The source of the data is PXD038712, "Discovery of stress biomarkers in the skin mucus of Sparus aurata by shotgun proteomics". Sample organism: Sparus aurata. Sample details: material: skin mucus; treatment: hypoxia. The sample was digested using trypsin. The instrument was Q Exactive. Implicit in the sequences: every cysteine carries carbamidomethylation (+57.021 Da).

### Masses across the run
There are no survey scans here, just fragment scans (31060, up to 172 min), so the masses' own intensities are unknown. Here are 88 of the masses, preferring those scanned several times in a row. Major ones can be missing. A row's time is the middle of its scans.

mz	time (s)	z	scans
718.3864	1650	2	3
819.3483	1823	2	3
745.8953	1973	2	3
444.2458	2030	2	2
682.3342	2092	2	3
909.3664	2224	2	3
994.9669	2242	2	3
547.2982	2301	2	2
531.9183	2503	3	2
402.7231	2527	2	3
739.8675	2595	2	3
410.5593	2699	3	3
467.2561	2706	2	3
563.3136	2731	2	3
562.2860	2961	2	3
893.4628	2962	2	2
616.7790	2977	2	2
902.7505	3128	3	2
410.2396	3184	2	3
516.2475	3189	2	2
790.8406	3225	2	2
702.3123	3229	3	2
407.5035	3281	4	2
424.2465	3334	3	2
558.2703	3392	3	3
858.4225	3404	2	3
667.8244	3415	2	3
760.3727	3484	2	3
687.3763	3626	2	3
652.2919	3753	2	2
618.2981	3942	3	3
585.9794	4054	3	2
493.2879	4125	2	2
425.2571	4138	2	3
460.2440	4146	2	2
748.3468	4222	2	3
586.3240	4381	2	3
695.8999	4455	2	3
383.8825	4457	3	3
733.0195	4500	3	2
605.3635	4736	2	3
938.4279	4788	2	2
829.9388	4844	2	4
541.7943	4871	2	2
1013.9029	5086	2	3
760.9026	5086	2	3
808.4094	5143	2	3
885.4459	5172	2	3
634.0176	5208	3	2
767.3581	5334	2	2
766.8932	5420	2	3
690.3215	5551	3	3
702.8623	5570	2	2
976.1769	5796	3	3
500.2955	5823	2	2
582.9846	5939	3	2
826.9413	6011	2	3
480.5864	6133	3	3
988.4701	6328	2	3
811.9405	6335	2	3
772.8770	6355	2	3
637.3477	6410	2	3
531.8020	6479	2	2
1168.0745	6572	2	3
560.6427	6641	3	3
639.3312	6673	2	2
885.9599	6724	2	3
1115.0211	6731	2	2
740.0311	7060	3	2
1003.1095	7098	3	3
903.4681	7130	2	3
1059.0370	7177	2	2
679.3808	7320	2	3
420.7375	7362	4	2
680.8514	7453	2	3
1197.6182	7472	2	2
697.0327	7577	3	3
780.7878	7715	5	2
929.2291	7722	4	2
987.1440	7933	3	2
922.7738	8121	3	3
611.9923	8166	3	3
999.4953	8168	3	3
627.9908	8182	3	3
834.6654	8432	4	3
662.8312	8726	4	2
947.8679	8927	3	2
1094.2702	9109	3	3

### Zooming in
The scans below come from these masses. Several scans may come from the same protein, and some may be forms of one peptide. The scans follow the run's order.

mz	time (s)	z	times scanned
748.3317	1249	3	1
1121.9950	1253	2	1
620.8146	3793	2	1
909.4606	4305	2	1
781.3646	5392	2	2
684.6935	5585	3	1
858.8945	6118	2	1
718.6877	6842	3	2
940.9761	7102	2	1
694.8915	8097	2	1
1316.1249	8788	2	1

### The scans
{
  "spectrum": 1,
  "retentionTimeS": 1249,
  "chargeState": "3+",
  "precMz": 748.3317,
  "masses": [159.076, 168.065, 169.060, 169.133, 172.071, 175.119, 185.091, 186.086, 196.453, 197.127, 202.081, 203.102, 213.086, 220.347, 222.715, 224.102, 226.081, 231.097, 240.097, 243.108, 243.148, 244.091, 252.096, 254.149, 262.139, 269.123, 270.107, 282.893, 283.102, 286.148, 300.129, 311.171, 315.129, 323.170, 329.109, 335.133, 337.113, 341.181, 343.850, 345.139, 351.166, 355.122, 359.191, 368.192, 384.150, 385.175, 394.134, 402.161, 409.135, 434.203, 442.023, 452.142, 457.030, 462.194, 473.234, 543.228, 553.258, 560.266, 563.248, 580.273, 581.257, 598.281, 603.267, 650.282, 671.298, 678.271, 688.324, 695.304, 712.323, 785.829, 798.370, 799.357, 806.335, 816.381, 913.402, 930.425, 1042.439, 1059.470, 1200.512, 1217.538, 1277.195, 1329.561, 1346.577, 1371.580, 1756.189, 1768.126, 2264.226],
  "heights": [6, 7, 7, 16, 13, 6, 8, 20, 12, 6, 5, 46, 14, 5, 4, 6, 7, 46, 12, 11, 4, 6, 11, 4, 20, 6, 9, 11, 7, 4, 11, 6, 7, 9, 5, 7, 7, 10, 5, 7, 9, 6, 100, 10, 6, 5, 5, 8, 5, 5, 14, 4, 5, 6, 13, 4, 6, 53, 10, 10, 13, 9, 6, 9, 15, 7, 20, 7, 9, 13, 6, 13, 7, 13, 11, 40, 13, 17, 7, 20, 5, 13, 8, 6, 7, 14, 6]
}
Interpretation: TENGPVNGQEGTENQQSNPDK
ID confidence: 0.99
Labelled peaks:
ion	m/z
y3	359.19
y5	560.27
a2	203.10
b2	231.10
y8	930.43
y6	688.32
internal GQ	186.09
y2	262.14
y11	1217.54
y9	1059.47
internal PV-CO	169.13
y6-NH3	671.30
b2-H2O	213.09
y7	816.38
b6-NH3	581.26
y12-NH3	1329.56
y7-NH3	799.36
y4	473.23
y9-NH3	1042.44
internal NG	172.07
internal NQ	243.11
internal NGQ	300.13
y8-NH3	913.40
y3-H2O	341.18
internal NGPV	368.19
b6-H2O	580.27
b6	598.28
b7	712.32
y12	1346.58
b4	402.16
b3	345.14
internal EN-H2O	226.08
internal GQE	315.13
y11-NH3	1200.51
internal NGP	269.12
b4-H2O	384.15
internal PVN	311.17
internal GT	159.08
internal EN	244.09
y7-H2O	798.37
internal PV	197.13
internal SN	202.08
internal GPV	254.15

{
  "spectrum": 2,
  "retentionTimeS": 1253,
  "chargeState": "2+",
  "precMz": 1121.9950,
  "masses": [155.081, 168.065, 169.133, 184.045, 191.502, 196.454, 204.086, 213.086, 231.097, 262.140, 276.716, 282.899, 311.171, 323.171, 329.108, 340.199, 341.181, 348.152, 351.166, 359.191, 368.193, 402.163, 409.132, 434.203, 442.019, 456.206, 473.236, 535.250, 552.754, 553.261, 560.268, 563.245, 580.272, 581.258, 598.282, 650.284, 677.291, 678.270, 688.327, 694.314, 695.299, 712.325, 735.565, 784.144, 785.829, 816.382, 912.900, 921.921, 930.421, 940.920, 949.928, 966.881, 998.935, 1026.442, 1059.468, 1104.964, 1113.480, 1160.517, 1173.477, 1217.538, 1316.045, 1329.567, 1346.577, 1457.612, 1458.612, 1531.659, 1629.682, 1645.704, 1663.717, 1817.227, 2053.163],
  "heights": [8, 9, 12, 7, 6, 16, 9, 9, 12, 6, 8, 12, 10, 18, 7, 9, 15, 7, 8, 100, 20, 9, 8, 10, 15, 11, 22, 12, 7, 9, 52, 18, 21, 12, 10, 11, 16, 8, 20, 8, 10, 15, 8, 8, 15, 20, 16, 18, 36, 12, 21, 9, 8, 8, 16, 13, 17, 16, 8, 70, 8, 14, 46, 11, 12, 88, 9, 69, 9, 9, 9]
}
Same neutral mass as scan 1, in a different charge state and at about the same time. Shared peaks include scan 1's y4, y5, y6, y7, y8, y9, y11 and y12.
Interpretation: TENGPVNGQEGTENQQSNPDK
ID confidence: 0.99
Labelled peaks:
ion	m/z
y3	359.19
y14	1531.66
y11	1217.54
y15	1645.70
y5	560.27
y12	1346.58
y8	930.42
y4	473.24
b6-H2O	580.27
y18++	949.93
y7	816.38
internal NGPV	368.19
y6	688.33
parent-NH3++	1113.48
y10	1160.52
y9	1059.47
y17-NH3++	912.90
y3-H2O	341.18
b7	712.33
b2	231.10
b6-NH3	581.26
y13-NH3 isotope	1458.61
y18-H2O++	940.92
y4-NH3	456.21
y13-NH3	1457.61
internal PVN	311.17
b7-NH3	695.30
b6	598.28
b2-H2O	213.09
b4	402.16
b10	1026.44
internal GP	155.08
b7-H2O	694.31
y2	262.14

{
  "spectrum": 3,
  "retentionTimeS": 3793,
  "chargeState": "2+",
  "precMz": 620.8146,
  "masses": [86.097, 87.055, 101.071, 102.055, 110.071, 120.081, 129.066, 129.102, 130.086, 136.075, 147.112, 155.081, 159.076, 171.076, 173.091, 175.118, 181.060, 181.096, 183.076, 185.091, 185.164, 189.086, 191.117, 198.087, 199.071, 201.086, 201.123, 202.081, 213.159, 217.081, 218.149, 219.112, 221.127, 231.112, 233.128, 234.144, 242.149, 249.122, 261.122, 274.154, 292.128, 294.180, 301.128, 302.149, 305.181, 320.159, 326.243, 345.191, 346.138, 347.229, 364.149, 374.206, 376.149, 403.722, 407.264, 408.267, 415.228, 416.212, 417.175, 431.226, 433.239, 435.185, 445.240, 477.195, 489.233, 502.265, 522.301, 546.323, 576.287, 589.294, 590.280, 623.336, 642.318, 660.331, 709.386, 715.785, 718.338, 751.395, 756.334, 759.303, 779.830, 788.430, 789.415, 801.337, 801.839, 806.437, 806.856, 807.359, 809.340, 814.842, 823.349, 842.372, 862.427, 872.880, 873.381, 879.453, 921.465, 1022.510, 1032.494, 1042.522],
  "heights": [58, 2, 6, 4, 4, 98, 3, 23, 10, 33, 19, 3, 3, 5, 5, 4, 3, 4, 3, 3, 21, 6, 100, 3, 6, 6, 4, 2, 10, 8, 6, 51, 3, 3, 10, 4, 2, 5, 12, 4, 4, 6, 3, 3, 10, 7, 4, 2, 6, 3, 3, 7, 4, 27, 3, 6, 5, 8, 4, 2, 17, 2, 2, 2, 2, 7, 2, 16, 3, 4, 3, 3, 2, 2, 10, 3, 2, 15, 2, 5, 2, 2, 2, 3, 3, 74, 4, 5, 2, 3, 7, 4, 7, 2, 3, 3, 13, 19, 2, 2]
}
Interpretation: AFTDPYIQSAK
ID confidence: 0.99
Labelled peaks:
ion	m/z
a2	191.12
F immonium	120.08
y7	806.44
L/I immonium	86.10
b2	219.11
Y immonium	136.08
y7++	403.72
y1-H2O	129.10
y9	1022.51
y1	147.11
y4	433.24
y5	546.32
y8	921.47
internal PY	261.12
y6	709.39
y1-NH3	130.09
y3	305.18
internal PY-CO	233.13
internal TD	217.08
y4-NH3	416.21
internal PYIQ	502.27
b3	320.16
internal PYI	374.21
internal TD-H2O	199.07
internal TD-CO	189.09
Q immonium	101.07
y2	218.15
y4-H2O	415.23
internal FT	249.12
internal DPY	376.15
b4-H2O	417.18
y2-NH3	201.12
internal PYIQS	589.29
b3-H2O	302.15
y10-H2O++	576.29
internal FT-H2O	231.11
internal FT-CO	221.13
internal SA	159.08
internal TDPY	477.20
internal PYIQSA	660.33
y7-NH3	789.42
y7-H2O	788.43
b4	435.19
internal IQ	242.15
internal DPYI	489.23
Probably co-isolated: EAYQGAFEISK, 2+, precursor 621.80. Ions: b2 201.09, y2 234.14, y3 347.23, b3 364.15, y5 623.34, y7 751.40, y8 879.45, y9 1042.52

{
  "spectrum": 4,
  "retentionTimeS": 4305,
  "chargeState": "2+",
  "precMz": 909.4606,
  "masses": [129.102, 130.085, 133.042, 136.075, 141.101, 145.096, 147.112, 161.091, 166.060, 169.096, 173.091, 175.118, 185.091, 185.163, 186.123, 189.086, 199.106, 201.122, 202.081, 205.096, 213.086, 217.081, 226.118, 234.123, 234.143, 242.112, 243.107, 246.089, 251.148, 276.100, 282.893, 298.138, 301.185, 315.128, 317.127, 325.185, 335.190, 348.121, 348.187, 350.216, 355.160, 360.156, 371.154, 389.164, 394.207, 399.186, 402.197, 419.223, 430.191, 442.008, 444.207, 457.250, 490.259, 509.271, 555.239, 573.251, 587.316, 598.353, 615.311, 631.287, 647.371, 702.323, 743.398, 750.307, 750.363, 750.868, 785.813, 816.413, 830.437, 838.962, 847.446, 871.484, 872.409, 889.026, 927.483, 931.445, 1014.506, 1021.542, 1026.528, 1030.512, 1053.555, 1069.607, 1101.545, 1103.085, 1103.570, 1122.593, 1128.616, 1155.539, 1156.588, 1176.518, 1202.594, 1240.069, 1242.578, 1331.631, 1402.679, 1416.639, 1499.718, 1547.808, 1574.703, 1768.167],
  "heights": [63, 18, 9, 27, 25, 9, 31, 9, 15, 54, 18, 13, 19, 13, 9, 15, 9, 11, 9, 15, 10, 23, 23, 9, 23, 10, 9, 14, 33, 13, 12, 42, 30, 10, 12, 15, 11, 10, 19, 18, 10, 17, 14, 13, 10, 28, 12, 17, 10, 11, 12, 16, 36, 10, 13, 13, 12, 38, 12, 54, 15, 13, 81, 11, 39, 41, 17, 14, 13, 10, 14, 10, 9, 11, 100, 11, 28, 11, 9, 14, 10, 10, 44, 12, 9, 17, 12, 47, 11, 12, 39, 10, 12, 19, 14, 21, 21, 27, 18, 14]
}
Interpretation: no reliable match

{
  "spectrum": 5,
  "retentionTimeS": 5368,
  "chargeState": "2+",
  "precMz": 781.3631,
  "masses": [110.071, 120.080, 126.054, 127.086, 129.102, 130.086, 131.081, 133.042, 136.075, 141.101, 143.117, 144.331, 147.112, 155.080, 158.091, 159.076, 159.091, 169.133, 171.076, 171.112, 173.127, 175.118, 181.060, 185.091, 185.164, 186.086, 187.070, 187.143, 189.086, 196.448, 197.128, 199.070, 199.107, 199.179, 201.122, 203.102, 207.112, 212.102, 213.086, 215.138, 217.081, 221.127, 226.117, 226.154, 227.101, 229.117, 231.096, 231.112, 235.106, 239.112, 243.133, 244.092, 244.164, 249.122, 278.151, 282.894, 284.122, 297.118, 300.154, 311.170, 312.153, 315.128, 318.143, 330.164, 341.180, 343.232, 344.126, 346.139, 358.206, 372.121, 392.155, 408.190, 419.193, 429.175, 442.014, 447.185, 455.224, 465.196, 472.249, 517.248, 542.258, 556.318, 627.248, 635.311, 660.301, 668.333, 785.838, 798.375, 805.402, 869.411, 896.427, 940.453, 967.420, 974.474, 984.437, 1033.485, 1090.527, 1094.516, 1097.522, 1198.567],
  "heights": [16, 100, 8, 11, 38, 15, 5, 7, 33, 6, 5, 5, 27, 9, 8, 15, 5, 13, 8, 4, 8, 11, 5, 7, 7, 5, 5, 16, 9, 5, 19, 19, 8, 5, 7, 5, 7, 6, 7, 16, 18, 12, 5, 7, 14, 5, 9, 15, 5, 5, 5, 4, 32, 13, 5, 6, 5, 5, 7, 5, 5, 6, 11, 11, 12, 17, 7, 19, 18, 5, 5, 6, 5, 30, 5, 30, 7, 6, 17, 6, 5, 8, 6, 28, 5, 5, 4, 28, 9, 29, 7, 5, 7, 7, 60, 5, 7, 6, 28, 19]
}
Interpretation: ESFTLDAYYNNPK
ID confidence: 0.99
Labelled peaks:
ion	m/z
F immonium	120.08
y8	984.44
y1-H2O	129.10
Y immonium	136.08
y2	244.16
b4-H2O	447.19
y7	869.41
y5	635.31
y9	1097.52
y6	798.38
y1	147.11
b2-H2O	199.07
b3-H2O	346.14
internal TL-H2O	197.13
y10	1198.57
b2	217.08
y3	358.21
y4	472.25
internal TL-CO	187.14
internal TL	215.14
internal FT-H2O	231.11
y1-NH3	130.09
internal DA-CO	159.08
internal FT	249.12
internal FT-CO	221.13
y3-NH3	341.18
internal TLD	330.16
a2	189.09
y4-NH3	455.22
internal LD-CO	201.12
internal SF-CO	207.11
internal LDA	300.15
y2-H2O	226.15
b4	465.20
internal NP	212.10
internal DA	187.07
internal SF	235.11
internal LD	229.12
internal TLD-H2O	312.15
internal YNN	392.16

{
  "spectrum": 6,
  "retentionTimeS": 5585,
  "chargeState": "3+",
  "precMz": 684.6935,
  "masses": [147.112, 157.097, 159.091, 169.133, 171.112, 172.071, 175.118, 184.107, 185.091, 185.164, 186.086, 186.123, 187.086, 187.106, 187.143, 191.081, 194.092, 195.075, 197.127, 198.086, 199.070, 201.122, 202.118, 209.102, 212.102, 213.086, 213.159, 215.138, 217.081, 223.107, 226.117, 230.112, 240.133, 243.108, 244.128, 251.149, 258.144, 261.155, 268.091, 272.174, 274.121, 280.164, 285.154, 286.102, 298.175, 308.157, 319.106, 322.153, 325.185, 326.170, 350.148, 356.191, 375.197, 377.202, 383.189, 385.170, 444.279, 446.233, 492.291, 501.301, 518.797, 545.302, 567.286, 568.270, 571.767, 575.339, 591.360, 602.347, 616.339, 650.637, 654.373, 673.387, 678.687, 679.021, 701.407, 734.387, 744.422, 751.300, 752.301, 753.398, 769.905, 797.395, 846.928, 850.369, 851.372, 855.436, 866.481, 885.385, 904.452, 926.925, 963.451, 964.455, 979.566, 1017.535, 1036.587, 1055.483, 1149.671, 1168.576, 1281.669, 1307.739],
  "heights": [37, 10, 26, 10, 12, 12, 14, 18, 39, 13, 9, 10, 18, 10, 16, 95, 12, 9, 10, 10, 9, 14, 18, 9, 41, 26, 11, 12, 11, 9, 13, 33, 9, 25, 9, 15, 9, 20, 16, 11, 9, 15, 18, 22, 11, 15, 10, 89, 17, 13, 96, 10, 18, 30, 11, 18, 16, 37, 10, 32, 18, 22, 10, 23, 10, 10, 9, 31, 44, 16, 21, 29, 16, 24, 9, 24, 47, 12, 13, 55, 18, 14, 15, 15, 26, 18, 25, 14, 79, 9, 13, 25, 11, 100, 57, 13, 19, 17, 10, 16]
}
Interpretation: QTIGNACGTIGLIHAVANNK
ID confidence: 0.99
Labelled peaks:
ion	m/z
y10	1036.59
y7	753.40
y6	616.34
b2-H2O	212.10
y4	446.23
y1	147.11
b2	230.11
y7++	377.20
b2-NH3	213.09
internal GNA	243.11
y8	866.48
parent-NH3+++	679.02
y14++	734.39
b6-NH3	568.27
y5	545.30
y13++	654.37
y2	261.16
y11	1149.67
y10++	518.80
y15++	769.91
a2	202.12
internal IGN	285.15
y17++	855.44
y3	375.20
b12-H2O	1168.58
b3-H2O	325.19
y13	1307.74
parent-H2O+++	678.69
y17-NH3++	846.93
b9-H2O	885.39
b11-H2O	1055.48
b3-NH3	326.17
y9	979.57
b4-NH3	383.19
internal IGNA	356.19
b13-H2O	1281.67
b6-H2O	567.29
internal CGT	319.11
y11++	575.34
y2-NH3	244.13

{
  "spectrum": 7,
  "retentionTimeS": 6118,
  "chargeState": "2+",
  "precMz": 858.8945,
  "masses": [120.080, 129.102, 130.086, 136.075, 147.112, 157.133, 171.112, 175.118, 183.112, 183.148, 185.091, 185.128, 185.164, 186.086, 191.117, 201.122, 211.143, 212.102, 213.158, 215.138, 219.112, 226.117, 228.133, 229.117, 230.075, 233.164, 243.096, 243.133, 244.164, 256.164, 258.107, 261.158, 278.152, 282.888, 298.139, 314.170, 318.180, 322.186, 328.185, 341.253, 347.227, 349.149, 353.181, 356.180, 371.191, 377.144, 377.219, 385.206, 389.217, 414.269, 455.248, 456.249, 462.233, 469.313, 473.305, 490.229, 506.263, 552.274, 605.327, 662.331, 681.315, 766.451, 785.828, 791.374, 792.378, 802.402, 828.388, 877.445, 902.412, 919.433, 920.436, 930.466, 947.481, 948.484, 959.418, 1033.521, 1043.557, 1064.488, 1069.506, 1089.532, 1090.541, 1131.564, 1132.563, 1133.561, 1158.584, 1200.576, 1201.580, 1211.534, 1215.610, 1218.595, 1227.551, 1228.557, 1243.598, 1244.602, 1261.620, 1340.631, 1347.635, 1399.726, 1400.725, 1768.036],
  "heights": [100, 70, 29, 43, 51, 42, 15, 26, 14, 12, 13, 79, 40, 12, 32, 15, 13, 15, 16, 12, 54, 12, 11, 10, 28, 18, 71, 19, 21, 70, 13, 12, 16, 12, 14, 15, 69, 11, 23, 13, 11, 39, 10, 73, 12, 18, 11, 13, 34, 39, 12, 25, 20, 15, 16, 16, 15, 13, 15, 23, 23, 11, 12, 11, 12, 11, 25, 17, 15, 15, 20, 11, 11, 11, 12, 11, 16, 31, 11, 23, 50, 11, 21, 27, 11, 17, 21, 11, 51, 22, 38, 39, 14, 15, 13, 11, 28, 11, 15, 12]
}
Interpretation: GGDFLYSDQEVEVMK
ID confidence: 0.99
Labelled peaks:
ion	m/z
F immonium	120.08
y1-H2O	129.10
y1	147.11
Y immonium	136.08
a4	349.15
y10 isotope	1228.56
y10	1227.55
y9	1064.49
y1-NH3	130.09
b3	230.08
a5	462.23
b4	377.14
y2	278.15
b5	490.23
y4	506.26
y5	605.33
y11	1340.63
b11	1211.53
y3	377.22
Probably co-isolated: LAALEQGIQEGEESLK, 2+, precursor 857.95. Ions: b2 185.13, b3 256.16, y3 347.23, y6 662.33, y7 791.37, y8 919.43, y10 1089.53

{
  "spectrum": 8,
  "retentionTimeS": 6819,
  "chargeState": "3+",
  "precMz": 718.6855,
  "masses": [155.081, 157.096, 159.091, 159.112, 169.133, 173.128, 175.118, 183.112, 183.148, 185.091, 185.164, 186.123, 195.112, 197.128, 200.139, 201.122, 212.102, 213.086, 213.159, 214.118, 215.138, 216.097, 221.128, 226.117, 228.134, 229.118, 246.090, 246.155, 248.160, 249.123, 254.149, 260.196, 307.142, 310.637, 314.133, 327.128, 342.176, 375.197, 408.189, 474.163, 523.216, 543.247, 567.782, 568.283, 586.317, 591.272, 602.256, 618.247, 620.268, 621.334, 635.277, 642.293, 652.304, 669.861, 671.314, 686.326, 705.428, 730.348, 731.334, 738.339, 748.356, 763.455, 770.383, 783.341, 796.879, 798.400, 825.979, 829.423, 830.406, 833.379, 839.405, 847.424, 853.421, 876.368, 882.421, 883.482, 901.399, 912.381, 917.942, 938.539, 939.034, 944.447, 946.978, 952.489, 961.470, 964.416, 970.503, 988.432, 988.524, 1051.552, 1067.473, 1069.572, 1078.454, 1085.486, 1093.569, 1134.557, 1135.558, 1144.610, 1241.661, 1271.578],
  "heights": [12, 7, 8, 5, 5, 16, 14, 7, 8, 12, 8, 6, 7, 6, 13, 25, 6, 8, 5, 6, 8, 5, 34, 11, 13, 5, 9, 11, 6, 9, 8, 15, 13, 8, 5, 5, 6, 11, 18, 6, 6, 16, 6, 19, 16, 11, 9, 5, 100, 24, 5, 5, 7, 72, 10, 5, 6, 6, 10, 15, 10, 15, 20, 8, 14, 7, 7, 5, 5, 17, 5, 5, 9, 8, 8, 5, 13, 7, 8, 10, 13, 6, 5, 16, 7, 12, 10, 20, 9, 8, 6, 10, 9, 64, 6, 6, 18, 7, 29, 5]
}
Interpretation: KPVADCVISVPSYFTDAER
ID confidence: 0.90
Labelled peaks:
ion	m/z
y9	1085.49
b7	770.38
y8	988.43
b9-H2O	952.49
y9++	543.25
y6	738.34
y1	175.12
y7	901.40
y5	591.27
y3	375.20
b9	970.50
b10	1069.57
b6	671.31
b10-H2O	1051.55
y9-H2O	1067.47
y11	1271.58
internal PVADCV	642.29

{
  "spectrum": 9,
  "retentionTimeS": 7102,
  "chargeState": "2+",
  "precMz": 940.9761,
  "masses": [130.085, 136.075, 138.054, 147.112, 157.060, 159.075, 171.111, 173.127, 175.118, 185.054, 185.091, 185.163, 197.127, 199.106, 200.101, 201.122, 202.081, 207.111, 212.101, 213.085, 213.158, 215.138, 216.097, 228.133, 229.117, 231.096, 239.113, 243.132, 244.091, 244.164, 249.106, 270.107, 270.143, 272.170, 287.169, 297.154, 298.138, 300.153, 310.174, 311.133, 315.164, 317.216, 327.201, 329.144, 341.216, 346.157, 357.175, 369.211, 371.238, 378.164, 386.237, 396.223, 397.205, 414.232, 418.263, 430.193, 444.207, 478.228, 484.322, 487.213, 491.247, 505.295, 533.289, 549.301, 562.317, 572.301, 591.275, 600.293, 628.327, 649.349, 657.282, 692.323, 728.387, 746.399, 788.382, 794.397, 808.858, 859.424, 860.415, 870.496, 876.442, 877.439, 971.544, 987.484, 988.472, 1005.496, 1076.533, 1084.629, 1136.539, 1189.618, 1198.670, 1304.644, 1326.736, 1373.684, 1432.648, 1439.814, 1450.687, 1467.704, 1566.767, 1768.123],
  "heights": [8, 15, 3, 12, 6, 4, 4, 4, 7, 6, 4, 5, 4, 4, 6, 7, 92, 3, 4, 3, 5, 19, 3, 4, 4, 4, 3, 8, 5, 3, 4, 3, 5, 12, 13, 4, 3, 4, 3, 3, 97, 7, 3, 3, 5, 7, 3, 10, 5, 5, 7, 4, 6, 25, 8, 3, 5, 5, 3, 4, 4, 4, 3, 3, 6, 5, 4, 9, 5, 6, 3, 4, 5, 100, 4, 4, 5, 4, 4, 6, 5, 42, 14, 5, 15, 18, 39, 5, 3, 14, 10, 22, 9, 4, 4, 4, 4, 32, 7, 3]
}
Interpretation: SNLVYDLAQMPSGSTGIK
ID confidence: 0.99
Labelled peaks:
ion	m/z
y8	746.40
b3	315.16
b2	202.08
y9	877.44
y11	1076.53
y14	1467.70
b4	414.23
y13	1304.64
y10	1005.50
y10-NH3	988.47
Y immonium	136.08
y12	1189.62
a3	287.17
y1	147.11
y1-NH3	130.09
y4	418.26
a4	386.24
y15	1566.77
y3	317.22
internal DL-CO	201.12
b4-NH3	397.21
y6	562.32
y7	649.35
b2-NH3	185.05
internal AQ	200.10
internal LV	213.16
y8-H2O	728.39
internal LV-CO	185.16
internal VYD	378.16
b8	876.44
internal GI	171.11
internal NL	228.13
b3-H2O	297.15
internal DL	229.12
internal PS	185.09
b7-NH3	788.38
internal TG	159.08
y14-NH3	1450.69
internal PSGSTG	487.21
y5	505.30
b6	692.32
b4-H2O	396.22
internal DLA	300.15
internal LVYD	491.25
y9-NH3	860.42
internal NLV	327.20
b3-NH3	298.14
internal PSGS	329.14
internal PSGST	430.19

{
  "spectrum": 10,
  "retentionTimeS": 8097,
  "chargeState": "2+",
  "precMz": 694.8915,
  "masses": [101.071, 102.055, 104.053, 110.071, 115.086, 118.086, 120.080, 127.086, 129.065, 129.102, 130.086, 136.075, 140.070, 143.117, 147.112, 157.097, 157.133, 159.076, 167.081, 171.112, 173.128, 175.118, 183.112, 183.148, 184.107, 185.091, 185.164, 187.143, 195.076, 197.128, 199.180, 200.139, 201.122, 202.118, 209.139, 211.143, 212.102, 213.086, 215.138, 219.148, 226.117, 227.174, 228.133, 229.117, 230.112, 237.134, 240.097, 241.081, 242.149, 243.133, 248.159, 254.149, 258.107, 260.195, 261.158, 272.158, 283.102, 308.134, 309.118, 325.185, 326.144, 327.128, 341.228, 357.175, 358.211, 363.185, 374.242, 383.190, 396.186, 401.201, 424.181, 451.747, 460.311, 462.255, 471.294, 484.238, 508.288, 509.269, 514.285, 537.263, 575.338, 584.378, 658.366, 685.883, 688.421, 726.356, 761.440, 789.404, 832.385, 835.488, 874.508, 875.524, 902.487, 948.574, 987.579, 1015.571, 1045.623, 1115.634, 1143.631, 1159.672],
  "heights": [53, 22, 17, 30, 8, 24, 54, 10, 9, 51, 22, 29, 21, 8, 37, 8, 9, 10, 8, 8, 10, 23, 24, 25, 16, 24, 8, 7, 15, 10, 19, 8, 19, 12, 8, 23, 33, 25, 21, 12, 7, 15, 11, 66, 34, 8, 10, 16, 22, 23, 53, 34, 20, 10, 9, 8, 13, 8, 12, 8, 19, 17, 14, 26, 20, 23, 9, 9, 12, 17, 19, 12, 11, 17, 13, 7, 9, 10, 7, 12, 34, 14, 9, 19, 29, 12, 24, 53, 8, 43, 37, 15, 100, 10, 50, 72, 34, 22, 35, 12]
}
Interpretation: QTNPLFILVDTK
ID confidence: 0.99
Labelled peaks:
ion	m/z
F immonium	120.08
y2	248.16
a1	101.07
y1-H2O	129.10
y7	835.49
y1	147.11
y9	1045.62
y5	575.34
b2	230.11
b2-H2O	212.10
y6	688.42
b2-NH3	213.09
y3	363.19
y1-NH3	130.09
internal PLF	358.21
b3-H2O	326.14
b4-NH3	424.18
parent-H2O++	685.88
b3-NH3	327.13
y4	462.26
internal PLFIL	584.38
internal PLFI	471.29
a2	202.12
y10	1159.67
b5-NH3	537.26
y8	948.57
internal LFI	374.24
internal NPL	325.19
Probably co-isolated: GTIEILSDVSLIK, 2+, precursor 694.41. Ions: b2 159.08, y2 260.20, b3 272.16, b4 401.20, y4 460.31, b5 514.29, y7 761.44

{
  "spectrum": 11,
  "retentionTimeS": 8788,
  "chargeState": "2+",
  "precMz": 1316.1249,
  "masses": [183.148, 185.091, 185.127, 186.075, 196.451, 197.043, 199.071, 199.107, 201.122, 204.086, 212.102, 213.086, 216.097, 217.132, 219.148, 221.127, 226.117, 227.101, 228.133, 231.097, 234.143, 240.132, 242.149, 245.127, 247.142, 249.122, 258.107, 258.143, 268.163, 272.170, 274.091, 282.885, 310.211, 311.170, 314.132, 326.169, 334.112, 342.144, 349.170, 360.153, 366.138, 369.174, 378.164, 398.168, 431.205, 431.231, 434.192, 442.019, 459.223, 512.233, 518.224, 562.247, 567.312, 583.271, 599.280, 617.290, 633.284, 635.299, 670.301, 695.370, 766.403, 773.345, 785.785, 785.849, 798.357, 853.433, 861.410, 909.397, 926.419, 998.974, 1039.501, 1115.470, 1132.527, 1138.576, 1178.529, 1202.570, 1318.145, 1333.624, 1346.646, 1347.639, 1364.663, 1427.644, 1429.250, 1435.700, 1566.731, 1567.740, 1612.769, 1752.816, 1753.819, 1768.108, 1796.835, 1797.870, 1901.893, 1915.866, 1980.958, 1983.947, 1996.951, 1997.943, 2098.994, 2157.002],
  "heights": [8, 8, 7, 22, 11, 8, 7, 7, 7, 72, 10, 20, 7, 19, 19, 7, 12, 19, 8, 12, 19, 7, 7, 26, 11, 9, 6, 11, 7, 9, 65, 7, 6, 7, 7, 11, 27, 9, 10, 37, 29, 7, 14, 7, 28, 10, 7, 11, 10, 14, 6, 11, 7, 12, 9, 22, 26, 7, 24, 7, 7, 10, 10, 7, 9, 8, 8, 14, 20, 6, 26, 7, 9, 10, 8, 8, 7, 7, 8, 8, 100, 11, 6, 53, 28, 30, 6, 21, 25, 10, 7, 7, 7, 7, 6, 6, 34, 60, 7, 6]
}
Interpretation: ETFVGTPFWMAPEVIQQSAYDSK
ID confidence: 0.99
Labelled peaks:
ion	m/z
y12	1364.66
y17 isotope	1997.94
y13	1435.70
b3-H2O	360.15
y17	1996.95
y14 isotope	1567.74
y14	1566.73
internal PFW	431.21
y9	1039.50
internal PFWMA	633.28
y15 isotope	1753.82
y6	670.30
b6-H2O	617.29
y15	1752.82
b2-H2O	213.09
y8	926.42
y2	234.14
y8-NH3	909.40
y4	512.23
b3	378.16
y5	583.27
b2	231.10
internal PFWM	562.25
internal PEV	326.17
internal VGT	258.14
b4-H2O	459.22
y10	1138.58
y3	349.17
y7	798.36
b8-H2O	861.41
b10-H2O	1178.53
y12-NH3	1347.64
b6	635.30
internal PEVIQQ	695.37
internal PEVIQ	567.31
internal VGT-H2O	240.13
y17++	998.97

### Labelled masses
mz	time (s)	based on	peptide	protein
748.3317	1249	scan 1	TENGPVNGQEGTENQQSNPDK	HSPA4
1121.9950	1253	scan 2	TENGPVNGQEGTENQQSNPDK	HSPA4
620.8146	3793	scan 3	AFTDPYIQSAK	HSPA4
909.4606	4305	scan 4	unknown	-
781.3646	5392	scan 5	ESFTLDAYYNNPK	HSPA4
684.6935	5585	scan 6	QTIGNACGTIGLIHAVANNK	UCHL3
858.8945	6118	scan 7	GGDFLYSDQEVEVMK	CUTC
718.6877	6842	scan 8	KPVADCVISVPSYFTDAER	HSPA4
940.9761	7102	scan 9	SNLVYDLAQMPSGSTGIK	HSPA4
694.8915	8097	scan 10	QTNPLFILVDTK	PREP
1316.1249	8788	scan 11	ETFVGTPFWMAPEVIQQSAYDSK	stk26

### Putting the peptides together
- Scans 1, 2, 3, 5, 8 and 9: 5 peptides of Heat shock protein 4a (HSPA4, A0A671TS23). These scans cover residues 74-102, 135-153, 438-450 and 796-816 of its 837 residues.